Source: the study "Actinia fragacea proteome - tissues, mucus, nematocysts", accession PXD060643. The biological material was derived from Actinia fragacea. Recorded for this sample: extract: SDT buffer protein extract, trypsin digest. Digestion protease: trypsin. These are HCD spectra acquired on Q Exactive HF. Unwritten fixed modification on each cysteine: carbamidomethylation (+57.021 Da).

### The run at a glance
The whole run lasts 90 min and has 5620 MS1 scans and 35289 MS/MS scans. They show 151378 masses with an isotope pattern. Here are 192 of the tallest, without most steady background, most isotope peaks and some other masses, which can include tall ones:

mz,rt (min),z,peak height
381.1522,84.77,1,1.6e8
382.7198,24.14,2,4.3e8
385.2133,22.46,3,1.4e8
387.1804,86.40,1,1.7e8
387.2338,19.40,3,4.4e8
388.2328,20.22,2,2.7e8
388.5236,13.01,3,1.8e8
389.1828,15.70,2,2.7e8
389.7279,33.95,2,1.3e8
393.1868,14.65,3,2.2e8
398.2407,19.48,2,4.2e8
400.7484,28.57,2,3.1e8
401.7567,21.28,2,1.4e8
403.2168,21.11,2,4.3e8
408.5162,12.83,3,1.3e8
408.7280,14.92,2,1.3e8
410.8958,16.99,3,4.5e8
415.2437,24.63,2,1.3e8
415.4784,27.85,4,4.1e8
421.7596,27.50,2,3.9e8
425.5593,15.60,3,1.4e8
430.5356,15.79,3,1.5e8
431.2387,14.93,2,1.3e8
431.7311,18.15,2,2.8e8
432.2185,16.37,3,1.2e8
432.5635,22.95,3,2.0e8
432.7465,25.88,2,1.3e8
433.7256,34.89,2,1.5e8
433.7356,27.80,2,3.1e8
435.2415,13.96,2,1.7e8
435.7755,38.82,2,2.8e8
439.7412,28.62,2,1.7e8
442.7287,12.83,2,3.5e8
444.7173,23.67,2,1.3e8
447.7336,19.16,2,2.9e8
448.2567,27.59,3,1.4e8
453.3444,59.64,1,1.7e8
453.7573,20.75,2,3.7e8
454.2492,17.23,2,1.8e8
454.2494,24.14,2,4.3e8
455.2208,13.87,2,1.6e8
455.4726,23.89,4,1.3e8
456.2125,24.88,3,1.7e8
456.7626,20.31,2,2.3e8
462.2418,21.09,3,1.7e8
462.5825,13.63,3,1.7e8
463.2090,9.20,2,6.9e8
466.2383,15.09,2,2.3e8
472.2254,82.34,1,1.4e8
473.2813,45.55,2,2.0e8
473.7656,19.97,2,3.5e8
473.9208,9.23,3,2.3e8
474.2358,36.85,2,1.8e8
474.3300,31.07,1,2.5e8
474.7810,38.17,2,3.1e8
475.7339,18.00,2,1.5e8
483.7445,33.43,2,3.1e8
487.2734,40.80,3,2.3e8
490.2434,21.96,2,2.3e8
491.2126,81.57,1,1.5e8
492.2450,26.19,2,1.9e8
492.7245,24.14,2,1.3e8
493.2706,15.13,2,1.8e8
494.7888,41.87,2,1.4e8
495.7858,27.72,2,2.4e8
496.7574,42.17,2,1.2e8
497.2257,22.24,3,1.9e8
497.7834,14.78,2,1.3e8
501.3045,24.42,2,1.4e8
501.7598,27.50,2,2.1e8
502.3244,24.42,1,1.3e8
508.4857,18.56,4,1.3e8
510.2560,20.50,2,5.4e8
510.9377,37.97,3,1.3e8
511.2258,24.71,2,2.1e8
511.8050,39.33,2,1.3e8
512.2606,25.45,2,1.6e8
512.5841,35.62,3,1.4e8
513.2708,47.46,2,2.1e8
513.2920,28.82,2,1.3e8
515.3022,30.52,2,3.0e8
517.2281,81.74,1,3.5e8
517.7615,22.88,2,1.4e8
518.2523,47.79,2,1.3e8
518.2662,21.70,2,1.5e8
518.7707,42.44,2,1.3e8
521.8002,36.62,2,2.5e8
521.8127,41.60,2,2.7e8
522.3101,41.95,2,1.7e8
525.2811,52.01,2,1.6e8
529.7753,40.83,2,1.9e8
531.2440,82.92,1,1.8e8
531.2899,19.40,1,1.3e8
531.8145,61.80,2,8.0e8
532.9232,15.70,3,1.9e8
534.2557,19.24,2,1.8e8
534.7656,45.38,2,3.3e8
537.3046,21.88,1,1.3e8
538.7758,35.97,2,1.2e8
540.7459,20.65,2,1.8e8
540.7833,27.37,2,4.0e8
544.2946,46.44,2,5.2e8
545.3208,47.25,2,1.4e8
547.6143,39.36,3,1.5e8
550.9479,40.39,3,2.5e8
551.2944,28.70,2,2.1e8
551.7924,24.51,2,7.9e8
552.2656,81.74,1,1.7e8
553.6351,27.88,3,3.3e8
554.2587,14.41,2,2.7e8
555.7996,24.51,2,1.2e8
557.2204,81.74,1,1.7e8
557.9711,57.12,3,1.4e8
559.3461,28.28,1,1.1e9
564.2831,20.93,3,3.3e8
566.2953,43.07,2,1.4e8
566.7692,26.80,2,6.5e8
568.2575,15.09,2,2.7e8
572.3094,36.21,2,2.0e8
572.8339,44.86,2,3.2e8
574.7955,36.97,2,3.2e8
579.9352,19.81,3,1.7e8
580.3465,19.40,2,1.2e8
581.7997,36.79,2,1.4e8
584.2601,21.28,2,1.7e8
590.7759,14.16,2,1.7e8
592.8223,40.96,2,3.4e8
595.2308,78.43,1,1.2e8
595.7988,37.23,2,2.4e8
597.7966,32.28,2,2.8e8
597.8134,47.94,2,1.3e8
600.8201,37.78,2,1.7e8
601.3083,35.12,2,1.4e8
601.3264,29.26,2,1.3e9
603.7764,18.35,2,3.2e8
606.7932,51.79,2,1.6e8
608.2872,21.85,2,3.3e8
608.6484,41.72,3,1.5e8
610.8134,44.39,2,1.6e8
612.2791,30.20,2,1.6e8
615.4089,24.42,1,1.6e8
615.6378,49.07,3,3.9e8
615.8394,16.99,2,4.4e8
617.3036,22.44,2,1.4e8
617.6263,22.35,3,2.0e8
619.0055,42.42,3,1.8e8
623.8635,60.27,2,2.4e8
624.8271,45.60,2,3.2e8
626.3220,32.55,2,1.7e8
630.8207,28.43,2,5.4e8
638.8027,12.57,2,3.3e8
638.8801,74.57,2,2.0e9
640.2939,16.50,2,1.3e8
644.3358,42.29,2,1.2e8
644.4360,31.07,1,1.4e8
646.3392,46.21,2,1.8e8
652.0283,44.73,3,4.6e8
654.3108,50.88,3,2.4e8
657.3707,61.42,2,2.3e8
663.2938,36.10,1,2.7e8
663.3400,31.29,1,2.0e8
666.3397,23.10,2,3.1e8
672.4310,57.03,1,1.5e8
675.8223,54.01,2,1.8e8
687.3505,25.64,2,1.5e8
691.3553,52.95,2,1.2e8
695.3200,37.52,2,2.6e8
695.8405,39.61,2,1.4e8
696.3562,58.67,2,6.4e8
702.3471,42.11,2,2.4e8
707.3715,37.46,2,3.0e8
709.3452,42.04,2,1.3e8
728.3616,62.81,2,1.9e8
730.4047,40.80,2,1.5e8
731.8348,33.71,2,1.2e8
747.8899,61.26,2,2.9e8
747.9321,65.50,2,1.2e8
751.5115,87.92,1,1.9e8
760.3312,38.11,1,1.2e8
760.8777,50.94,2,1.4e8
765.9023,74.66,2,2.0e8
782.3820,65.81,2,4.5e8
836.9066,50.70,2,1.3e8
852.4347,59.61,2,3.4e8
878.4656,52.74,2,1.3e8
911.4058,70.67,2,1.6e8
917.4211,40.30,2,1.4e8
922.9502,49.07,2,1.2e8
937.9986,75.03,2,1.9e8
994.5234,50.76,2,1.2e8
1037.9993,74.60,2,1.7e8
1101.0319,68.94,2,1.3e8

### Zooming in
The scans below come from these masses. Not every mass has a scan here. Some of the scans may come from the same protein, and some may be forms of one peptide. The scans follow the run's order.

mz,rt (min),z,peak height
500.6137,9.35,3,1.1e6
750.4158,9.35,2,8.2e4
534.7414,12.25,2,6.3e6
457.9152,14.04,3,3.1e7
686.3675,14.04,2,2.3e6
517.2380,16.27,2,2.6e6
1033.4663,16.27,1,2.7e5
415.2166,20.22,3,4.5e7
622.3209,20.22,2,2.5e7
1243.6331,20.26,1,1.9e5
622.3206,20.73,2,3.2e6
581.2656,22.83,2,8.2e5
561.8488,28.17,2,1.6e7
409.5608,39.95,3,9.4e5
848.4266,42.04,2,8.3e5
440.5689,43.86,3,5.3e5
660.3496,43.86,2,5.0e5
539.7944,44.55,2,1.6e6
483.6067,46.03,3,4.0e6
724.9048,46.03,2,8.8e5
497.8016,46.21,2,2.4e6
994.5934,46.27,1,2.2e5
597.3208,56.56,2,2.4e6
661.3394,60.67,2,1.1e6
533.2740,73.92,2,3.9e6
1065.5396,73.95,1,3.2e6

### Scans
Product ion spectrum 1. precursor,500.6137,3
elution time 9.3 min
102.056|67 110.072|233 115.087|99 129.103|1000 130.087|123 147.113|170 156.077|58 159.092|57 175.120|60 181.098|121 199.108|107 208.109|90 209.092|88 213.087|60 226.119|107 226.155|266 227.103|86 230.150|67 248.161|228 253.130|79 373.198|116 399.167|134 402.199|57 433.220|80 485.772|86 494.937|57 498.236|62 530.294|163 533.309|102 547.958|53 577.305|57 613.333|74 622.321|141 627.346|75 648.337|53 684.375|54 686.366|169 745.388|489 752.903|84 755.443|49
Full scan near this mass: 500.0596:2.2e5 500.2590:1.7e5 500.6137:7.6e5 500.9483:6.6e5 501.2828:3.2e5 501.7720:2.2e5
Fragment annotation: immonium E (102.056); b2^2 (129.103); y1-NH3 (130.087); y1 (147.113); immonium W (159.092); int. EP-CO (199.108); int. EP-H2O (209.092); int. PD (213.087); int. PK (226.155); int. EP (227.103); y2-H2O (230.150); y2 (248.161); y6^2 (373.198); int. PDW (399.167); int. KGSE (402.199); y8^2 (485.772); parent-NH3^3 (494.937); int. PDWV (498.236); b5 (530.294); y4 (533.309); b10^2 (577.305); y11^2 (622.321); b6 (627.346); y5 (648.337); y12^2 (686.366); y6 (745.388); b7 (755.443)
Likeliest peptide: KKGSEPKPDWVTK (99%)
Source protein: RNA-binding protein 25-like isoform X1 (LOC116309075, A0A6P8J6Q8, Actinia tenebrosa)

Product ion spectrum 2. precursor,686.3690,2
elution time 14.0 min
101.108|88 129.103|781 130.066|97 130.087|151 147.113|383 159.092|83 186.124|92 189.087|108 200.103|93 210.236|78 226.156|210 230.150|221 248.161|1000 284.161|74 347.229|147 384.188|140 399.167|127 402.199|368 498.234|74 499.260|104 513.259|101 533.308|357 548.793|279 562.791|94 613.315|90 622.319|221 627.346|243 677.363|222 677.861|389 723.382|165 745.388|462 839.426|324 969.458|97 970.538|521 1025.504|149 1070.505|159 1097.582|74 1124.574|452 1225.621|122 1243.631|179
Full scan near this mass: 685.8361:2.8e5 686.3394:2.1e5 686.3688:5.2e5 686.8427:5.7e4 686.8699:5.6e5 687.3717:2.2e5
Relative to scan 1, the neutral mass is about 128.10 Da lighter. Recurring here: scan 1's y1, y2, y4, y6 and y11^2. Shifted by that mass, divided by the ion's charge: that scan's b5 to 402.199 (b4 here), b7 to 627.346 (b6 here), b10^2 to 513.259 (b9^2 here).
Fragment annotation: a1 (101.108); y1-H2O (129.103); y1-NH3 (130.087); y1 (147.113); immonium W (159.092); b2 (186.124); int. PK (226.156); y2-H2O (230.150); y2 (248.161); y3 (347.229); b4-H2O (384.188); int. PDW (399.167); b4 (402.199); int. PDWV (498.234); b9^2 (513.259); y4 (533.308); b10^2 (562.791); b11^2 (613.315); y11^2 (622.319); b6 (627.346); parent-H2O^2 (677.363); int. PKPDWV (723.382); y6 (745.388); b8 (839.426); y8 (970.538); b9 (1025.504); b10 (1124.574); b11 (1225.621); y11 (1243.631)
Likeliest peptide: KGSEPKPDWVTK (99%)
Source protein: RNA-binding protein 25-like isoform X1 (LOC116309075, A0A6P8J6Q8, Actinia tenebrosa)

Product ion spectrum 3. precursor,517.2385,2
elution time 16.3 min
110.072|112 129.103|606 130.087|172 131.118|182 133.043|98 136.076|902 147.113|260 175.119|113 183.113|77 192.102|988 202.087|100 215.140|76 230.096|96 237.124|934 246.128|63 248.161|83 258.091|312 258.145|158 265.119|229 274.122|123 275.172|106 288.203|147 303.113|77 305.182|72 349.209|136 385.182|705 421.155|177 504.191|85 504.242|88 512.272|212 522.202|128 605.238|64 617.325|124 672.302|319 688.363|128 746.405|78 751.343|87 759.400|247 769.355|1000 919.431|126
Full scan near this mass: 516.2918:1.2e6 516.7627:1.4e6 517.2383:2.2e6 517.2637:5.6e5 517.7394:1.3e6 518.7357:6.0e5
Fragment annotation: y1-H2O (129.103); y1-NH3 (130.087); immonium C(cam) (133.043); immonium Y (136.076); y1 (147.113); int. PC-CO (230.096); a2 (237.124); y2 (248.161); int. PC (258.091); b2 (265.119); y3 (349.209); y6^2 (385.182); int. PCY (421.155); b4-H2O (504.191); y4 (512.272); b4 (522.202); y5 (672.302); y6-H2O (751.343); y6 (769.355)
Likeliest peptide: YTPCYTTK (99%)
Source protein: Glycerophosphodiester phosphodiesterase 1-like (LOC116287812, A0A6P8HCW3, Actinia tenebrosa)

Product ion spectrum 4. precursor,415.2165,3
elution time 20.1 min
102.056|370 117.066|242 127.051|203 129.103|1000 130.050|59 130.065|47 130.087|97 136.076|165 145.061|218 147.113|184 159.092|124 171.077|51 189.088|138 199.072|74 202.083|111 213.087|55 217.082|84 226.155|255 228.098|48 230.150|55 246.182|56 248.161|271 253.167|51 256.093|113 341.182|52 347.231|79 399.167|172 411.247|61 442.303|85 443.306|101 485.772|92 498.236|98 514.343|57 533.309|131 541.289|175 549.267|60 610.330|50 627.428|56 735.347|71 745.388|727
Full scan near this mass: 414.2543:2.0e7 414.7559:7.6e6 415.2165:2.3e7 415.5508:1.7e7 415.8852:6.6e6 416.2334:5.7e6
Relative to scan 2, this peptide measures about 128.10 Da lighter. Shared peaks include scan 2's y1, y2, y3, y4 and y6. Shifted by that mass, divided by the ion's charge: that scan's b11^2 to 549.267 (b10^2 here).
Fragment annotation: immonium E (102.056); a2 (117.066); b2-H2O (127.051); y1-H2O (129.103); y1-NH3 (130.087); b2 (145.061); y1 (147.113); immonium W (159.092); int. SE-CO (189.088); int. SE-H2O (199.072); int. PD (213.087); int. SE (217.082); int. PK (226.155); y2-H2O (230.150); y2 (248.161); b3-H2O (256.093); int. KPD (341.182); y3 (347.231); int. PDW (399.167); y8^2 (485.772); int. PDWV (498.236); y4 (533.309); y9-H2O^2 (541.289); b10^2 (549.267); y6 (745.388)
Likeliest peptide: GSEPKPDWVTK (99%)
Source protein: RNA-binding protein 25-like isoform X1 (LOC116309075, A0A6P8J6Q8, Actinia tenebrosa)

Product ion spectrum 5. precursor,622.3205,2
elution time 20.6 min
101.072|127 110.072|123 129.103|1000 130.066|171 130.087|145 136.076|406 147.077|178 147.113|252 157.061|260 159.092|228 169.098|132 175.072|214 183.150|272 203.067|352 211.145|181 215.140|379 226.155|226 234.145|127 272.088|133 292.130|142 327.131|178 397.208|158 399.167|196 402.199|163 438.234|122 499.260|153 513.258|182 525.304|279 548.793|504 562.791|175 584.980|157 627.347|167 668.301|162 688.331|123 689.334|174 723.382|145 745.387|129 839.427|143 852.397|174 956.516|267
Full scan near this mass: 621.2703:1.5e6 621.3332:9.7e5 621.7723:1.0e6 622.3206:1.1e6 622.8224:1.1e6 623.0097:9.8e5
Relative to scan 2, this peptide measures about 128.10 Da lighter. The peaks in common include scan 2's b4, b6, b8, b9^2 and b10^2.
Fragment annotation: immonium W (159.092); b2-NH3 (169.098); b4 (402.199); b9^2 (513.258); b10^2 (562.791); b6 (627.347); y6 (745.387); b8 (839.427)
Likeliest peptide: KGSEPKPDWVT (99%)
Source protein: RNA-binding protein 25-like isoform X1 (LOC116309075, A0A6P8J6Q8, Actinia tenebrosa)

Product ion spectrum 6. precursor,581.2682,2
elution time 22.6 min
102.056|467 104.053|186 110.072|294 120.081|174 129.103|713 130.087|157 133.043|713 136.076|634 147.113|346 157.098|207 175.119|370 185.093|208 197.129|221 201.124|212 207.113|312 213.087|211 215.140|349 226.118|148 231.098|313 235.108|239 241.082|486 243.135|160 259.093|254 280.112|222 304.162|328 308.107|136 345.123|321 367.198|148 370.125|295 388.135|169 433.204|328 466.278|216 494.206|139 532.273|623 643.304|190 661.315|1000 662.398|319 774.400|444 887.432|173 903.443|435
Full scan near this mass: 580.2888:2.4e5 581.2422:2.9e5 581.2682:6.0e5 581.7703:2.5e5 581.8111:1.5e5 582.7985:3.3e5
Fragment annotation: none
Likeliest peptide: no peptide assigned

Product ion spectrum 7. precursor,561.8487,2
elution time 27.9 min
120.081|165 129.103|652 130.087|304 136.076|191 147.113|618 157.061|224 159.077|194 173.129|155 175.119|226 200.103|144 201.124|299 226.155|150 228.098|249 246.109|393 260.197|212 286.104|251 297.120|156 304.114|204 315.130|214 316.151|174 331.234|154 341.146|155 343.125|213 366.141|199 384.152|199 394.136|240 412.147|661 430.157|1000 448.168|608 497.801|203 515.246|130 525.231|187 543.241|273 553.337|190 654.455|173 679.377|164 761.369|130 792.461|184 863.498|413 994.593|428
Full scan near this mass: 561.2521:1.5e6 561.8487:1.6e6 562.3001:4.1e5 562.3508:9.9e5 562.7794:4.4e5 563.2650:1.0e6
Fragment annotation: y1-H2O (129.103); y1-NH3 (130.087); y1 (147.113); b2 (226.155); y2 (260.197); y3 (331.234); int. PEN (341.146); y9^2 (497.801); parent-NH3^2 (553.337); y6 (654.455); b6 (679.377); b7 (792.461); b8 (863.498); y9 (994.593)
Likeliest peptide: KPENPLIAIK (99%)
Source protein: RNA-binding protein 25-like isoform X1 (LOC116309075, A0A6P8J6Q8, Actinia tenebrosa)

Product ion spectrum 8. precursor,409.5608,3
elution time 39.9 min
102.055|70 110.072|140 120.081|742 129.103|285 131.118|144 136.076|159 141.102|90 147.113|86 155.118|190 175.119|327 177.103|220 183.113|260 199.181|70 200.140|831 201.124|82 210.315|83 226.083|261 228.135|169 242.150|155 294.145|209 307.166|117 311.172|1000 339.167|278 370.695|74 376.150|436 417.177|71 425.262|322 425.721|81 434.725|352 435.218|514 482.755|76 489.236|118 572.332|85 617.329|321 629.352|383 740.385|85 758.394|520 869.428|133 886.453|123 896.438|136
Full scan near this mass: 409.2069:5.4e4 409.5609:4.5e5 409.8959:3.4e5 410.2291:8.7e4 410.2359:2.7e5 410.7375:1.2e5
Fragment annotation: immonium E (102.055); immonium H (110.072); immonium F (120.081); y1 (175.119); a2 (200.140); b2 (228.135); int. IQ (242.150); y6-H2O^2 (370.695); y3 (425.262); y7-H2O^2 (434.725); y7-NH3^2 (435.218); y4 (572.332); y5 (629.352); y6-H2O (740.385); y6 (758.394); y7-NH3 (869.428); y7 (886.453)
Likeliest peptide: NLIQEGFLHR (99%)
Source protein: COMM domain-containing protein 9-like (LOC116302810, A0A6P8ING5, Actinia tenebrosa)

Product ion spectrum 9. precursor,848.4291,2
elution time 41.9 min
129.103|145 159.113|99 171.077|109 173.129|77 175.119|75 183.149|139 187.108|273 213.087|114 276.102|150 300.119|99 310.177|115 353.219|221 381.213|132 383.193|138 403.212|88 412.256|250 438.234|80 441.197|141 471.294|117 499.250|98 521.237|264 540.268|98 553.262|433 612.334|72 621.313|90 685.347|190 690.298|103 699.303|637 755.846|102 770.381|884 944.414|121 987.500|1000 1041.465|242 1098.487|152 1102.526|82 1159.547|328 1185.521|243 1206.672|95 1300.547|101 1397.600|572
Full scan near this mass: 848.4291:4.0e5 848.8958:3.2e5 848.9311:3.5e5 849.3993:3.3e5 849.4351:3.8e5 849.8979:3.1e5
Fragment annotation: a2 (129.103); y1 (175.119); int. P[+15.9949]GPI (381.213); int. PIGD (383.193); int. P[+15.9949]GPIG (438.234); int. P[+15.9949]GPIGD (553.262); y6 (621.313); y14^2 (685.347); y16^2 (770.381); y10 (987.500); y11 (1102.526); y12 (1159.547)
Likeliest peptide: GVP[+15.9949]GPIGDP[+15.9949]GPVGFQGGR (35%)
Source protein: Collagen alpha-1(I) chain-like (LOC116295454, A0A6P8I2P7, Actinia tenebrosa), if the peptide is right

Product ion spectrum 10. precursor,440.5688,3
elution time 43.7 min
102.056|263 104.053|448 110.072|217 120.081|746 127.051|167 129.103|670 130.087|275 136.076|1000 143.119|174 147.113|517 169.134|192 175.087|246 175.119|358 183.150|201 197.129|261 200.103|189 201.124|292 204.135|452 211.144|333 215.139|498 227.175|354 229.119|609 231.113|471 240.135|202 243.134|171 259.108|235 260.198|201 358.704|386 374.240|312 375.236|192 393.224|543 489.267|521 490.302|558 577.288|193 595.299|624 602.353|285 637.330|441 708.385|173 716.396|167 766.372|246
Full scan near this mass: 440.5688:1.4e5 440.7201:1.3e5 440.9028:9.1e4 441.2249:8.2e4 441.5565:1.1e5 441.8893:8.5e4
Fragment annotation: a1 (102.056); immonium M (104.053); y1-H2O (129.103); y1-NH3 (130.087); y1 (147.113); y2 (204.135); b2-H2O (240.135); y4 (374.240); y5 (489.267); y6 (602.353)
Likeliest peptide: EKLDTMLDGLGK (90%)
Source protein: COMM domain-containing protein 9-like (LOC116302810, A0A6P8ING5, Actinia tenebrosa)

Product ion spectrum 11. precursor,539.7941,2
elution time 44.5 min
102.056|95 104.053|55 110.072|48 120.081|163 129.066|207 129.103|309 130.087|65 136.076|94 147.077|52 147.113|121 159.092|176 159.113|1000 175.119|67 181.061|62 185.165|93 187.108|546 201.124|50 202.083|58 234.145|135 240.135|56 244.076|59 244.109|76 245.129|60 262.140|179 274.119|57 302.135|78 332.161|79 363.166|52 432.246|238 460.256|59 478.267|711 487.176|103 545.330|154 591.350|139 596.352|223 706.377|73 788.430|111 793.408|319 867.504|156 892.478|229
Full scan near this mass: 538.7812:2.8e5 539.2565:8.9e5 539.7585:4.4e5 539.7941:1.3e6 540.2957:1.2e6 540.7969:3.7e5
Fragment annotation: immonium F (120.081); y1-H2O (129.103); y1-NH3 (130.087); y1 (147.113); a2 (159.113); b2 (187.108); y2 (234.145); int. PF (245.129); int. VSD (302.135); int. PFS (332.161); y4-H2O (460.256); y4 (478.267); y5 (591.350); y6 (706.377); y7 (793.408); y8 (892.478)
Likeliest peptide: SVVSDIPFSK (99%)
Source protein: Large ribosomal subunit protein eL22 (LOC116301760, A0A6P8IIW2, Actinia tenebrosa)

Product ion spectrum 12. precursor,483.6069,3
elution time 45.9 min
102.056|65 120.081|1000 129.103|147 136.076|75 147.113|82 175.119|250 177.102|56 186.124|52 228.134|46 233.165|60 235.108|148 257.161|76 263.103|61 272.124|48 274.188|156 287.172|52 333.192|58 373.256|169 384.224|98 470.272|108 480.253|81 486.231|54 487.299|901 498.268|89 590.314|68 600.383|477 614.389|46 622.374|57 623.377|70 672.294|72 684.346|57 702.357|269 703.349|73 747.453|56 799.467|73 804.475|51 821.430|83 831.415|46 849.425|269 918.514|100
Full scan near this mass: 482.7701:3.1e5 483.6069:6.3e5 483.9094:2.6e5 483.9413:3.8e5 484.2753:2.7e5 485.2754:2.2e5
Fragment annotation: immonium F (120.081); y1 (175.119); int. IN (228.134); y2-NH3 (257.161); y2 (274.188); b3 (287.172); y3 (373.256); b4 (384.224); y4-NH3 (470.272); y4 (487.299); y5 (600.383); b8-H2O (684.346); b8 (702.357); y6 (747.453); y7 (804.475); a9 (821.430); b9-H2O (831.415); b9 (849.425); y9 (918.514)
Likeliest peptide: KASPFGGGFINVVR (99%)
Source protein: RNA-binding protein 25-like isoform X1 (LOC116309075, A0A6P8J6Q8, Actinia tenebrosa)

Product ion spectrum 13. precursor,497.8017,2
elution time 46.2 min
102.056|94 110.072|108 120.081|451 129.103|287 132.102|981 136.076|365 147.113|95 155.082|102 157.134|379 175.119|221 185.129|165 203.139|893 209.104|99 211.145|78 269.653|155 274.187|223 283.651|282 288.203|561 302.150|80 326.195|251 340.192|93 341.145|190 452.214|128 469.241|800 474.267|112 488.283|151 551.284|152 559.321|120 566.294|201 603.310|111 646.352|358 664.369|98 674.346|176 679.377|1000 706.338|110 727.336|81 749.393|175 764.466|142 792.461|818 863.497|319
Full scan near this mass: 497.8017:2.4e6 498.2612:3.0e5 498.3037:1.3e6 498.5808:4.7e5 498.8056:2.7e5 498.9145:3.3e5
Compared with scan 7, this peptide measures about 128.09 Da lighter. Recurring here: scan 7's b6, b7 and b8. Moved by the same mass: that scan's y2 to 132.102 (y1 here), y3 to 203.139 (y2 here).
Fragment annotation: immonium E (102.056); y1 (132.102); y2-H2O (185.129); y2 (203.139); int. PL (211.145); b5^2 (283.651); b6^2 (340.192); int. PEN (341.145); b4-NH3 (452.214); b4 (469.241); int. PENPL (551.284); b5 (566.294); int. PENPLI (664.369); b6 (679.377); a7 (764.466); b7 (792.461); b8 (863.497)
Likeliest peptide: KPENPLIAI (99%)
Source protein: RNA-binding protein 25-like isoform X1 (LOC116309075, A0A6P8J6Q8, Actinia tenebrosa)

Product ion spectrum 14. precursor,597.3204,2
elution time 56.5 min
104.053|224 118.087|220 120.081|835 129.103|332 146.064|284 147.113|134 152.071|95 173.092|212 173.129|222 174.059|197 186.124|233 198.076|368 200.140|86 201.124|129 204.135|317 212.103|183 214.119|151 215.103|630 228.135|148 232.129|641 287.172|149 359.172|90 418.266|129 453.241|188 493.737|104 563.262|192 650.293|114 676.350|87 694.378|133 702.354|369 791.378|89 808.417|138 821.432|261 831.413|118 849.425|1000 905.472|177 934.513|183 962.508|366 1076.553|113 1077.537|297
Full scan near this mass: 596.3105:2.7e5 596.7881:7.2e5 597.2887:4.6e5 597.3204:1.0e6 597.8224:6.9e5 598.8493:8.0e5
Against scan 12, the neutral mass is about 255.17 Da lighter. Recurring here: that scan's b3, b8 and b9. Shifted by that mass: scan 12's y3 to 118.087 (y1 here), y4 to 232.129 (y2 here).
Fragment annotation: y1 (118.087); immonium F (120.081); b2 (200.140); y2-H2O (214.119); y2-NH3 (215.103); int. IN (228.135); y2 (232.129); b3 (287.172); int. PFGG (359.172); int. PFGGGF (563.262); b8 (702.354); a9 (821.432); b9-H2O (831.413); b9 (849.425); a10 (934.513); b10 (962.508); b11 (1076.553)
Likeliest peptide: KASPFGGGFINV (99%)
Source protein: RNA-binding protein 25-like isoform X1 (LOC116309075, A0A6P8J6Q8, Actinia tenebrosa)

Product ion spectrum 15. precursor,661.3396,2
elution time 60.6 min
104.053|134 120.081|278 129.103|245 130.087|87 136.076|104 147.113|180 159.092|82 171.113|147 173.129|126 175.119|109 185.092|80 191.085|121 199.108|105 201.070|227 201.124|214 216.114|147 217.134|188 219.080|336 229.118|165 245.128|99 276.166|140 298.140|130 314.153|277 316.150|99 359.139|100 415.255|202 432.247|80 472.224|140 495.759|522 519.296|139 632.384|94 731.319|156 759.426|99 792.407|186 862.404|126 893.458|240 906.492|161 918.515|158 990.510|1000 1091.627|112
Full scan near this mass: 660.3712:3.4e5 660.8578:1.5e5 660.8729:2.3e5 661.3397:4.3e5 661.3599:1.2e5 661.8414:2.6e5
Fragment annotation: immonium M (104.053); y1-H2O (129.103); y1-NH3 (130.087); y1 (147.113); int. PT-CO (171.113); int. SI-CO (173.129); a2 (191.085); int. PT (199.108); b2-H2O (201.070); int. SI (201.124); b2 (219.080); b3-H2O (314.153); int. PTC (359.139); int. IPTC (472.224); y8^2 (495.759); y4 (519.296); y5 (632.384); int. PTCIMQ (731.319); y6 (792.407); y7 (893.458); y8 (990.510)
Likeliest peptide: MSIPTCIMQLK (99%)
Source protein: COMM domain-containing protein 9-like (LOC116302810, A0A6P8ING5, Actinia tenebrosa)

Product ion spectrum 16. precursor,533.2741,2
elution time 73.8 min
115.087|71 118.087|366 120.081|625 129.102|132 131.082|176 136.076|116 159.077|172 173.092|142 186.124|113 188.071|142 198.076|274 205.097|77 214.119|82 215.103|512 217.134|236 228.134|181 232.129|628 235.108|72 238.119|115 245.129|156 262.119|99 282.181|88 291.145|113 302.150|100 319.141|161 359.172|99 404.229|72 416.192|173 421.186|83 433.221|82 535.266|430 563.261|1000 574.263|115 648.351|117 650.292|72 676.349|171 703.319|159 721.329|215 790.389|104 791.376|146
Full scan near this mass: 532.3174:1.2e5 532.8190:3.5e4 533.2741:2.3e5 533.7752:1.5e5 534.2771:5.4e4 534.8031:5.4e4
Compared with scan 14, this peptide measures about 128.09 Da lighter. Recurring here: scan 14's y1 and y2. Shifted by that mass: scan 14's b3 to 159.077 (b2 here), b8 to 574.263 (b7 here), b9 to 721.329 (b8 here).
Fragment annotation: y1 (118.087); immonium F (120.081); a2 (131.082); b2 (159.077); int. FG (205.097); y2-H2O (214.119); y2-NH3 (215.103); int. PF-CO (217.134); a3 (228.134); y2 (232.129); b3-H2O (238.119); int. PF (245.129); int. FGG (262.119); int. PFG (302.150); int. FGGG (319.141); int. PFGG (359.172); int. PFGGG (416.192); int. PFGGGF (563.261); b7 (574.263); b8-H2O (703.319); b8 (721.329)
Likeliest peptide: ASPFGGGFINV (99%)
Source protein: RNA-binding protein 25-like isoform X1 (LOC116309075, A0A6P8J6Q8, Actinia tenebrosa)

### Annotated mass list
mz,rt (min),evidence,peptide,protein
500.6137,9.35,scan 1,KKGSEPKPDWVTK,RNA-binding protein 25-like isoform X1 (A0A6P8J6Q8)
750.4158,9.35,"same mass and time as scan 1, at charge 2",KKGSEPKPDWVTK,RNA-binding protein 25-like isoform X1 (A0A6P8J6Q8)
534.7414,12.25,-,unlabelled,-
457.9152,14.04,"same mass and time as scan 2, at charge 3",KGSEPKPDWVTK,RNA-binding protein 25-like isoform X1 (A0A6P8J6Q8)
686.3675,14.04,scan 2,KGSEPKPDWVTK,RNA-binding protein 25-like isoform X1 (A0A6P8J6Q8)
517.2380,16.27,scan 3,YTPCYTTK,Glycerophosphodiester phosphodiesterase 1-like (A0A6P8HCW3)
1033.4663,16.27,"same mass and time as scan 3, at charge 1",YTPCYTTK,Glycerophosphodiester phosphodiesterase 1-like (A0A6P8HCW3)
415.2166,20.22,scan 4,GSEPKPDWVTK,RNA-binding protein 25-like isoform X1 (A0A6P8J6Q8)
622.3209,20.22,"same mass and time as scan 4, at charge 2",GSEPKPDWVTK,RNA-binding protein 25-like isoform X1 (A0A6P8J6Q8)
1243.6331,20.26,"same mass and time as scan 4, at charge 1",GSEPKPDWVTK,RNA-binding protein 25-like isoform X1 (A0A6P8J6Q8)
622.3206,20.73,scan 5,KGSEPKPDWVT,RNA-binding protein 25-like isoform X1 (A0A6P8J6Q8)
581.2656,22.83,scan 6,unlabelled,-
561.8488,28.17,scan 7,KPENPLIAIK,RNA-binding protein 25-like isoform X1 (A0A6P8J6Q8)
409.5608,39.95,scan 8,NLIQEGFLHR,COMM domain-containing protein 9-like (A0A6P8ING5)
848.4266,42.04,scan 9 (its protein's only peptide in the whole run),GVP[+15.9949]GPIGDP[+15.9949]GPVGFQGGR (only a guess),"Collagen alpha-1(I) chain-like (A0A6P8I2P7), if the peptide is right (rests on one peptide)"
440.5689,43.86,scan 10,EKLDTMLDGLGK,COMM domain-containing protein 9-like (A0A6P8ING5)
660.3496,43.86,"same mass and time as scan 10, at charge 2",EKLDTMLDGLGK,COMM domain-containing protein 9-like (A0A6P8ING5)
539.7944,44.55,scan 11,SVVSDIPFSK,Large ribosomal subunit protein eL22 (A0A6P8IIW2)
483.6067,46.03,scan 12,KASPFGGGFINVVR,RNA-binding protein 25-like isoform X1 (A0A6P8J6Q8)
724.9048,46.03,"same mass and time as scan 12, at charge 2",KASPFGGGFINVVR,RNA-binding protein 25-like isoform X1 (A0A6P8J6Q8)
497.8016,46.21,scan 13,KPENPLIAI,RNA-binding protein 25-like isoform X1 (A0A6P8J6Q8)
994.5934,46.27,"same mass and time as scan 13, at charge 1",KPENPLIAI,RNA-binding protein 25-like isoform X1 (A0A6P8J6Q8)
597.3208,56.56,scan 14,KASPFGGGFINV,RNA-binding protein 25-like isoform X1 (A0A6P8J6Q8)
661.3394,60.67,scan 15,MSIPTCIMQLK,COMM domain-containing protein 9-like (A0A6P8ING5)
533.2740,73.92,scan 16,ASPFGGGFINV,RNA-binding protein 25-like isoform X1 (A0A6P8J6Q8)
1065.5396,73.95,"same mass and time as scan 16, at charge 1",ASPFGGGFINV,RNA-binding protein 25-like isoform X1 (A0A6P8J6Q8)

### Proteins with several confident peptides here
- Scans 1, 2, 4, 5, 7, 12, 13, 14 and 16: 9 peptides of RNA-binding protein 25-like isoform X1 (LOC116309075, A0A6P8J6Q8, Actinia tenebrosa). These scans cover residues 310-323, 341-353 and 356-365 of its 441 residues.
- Scans 8, 10 and 15: 3 peptides of COMM domain-containing protein 9-like (LOC116302810, A0A6P8ING5, Actinia tenebrosa). These scans cover residues 27-36, 144-154 and 178-189 of its 199 residues.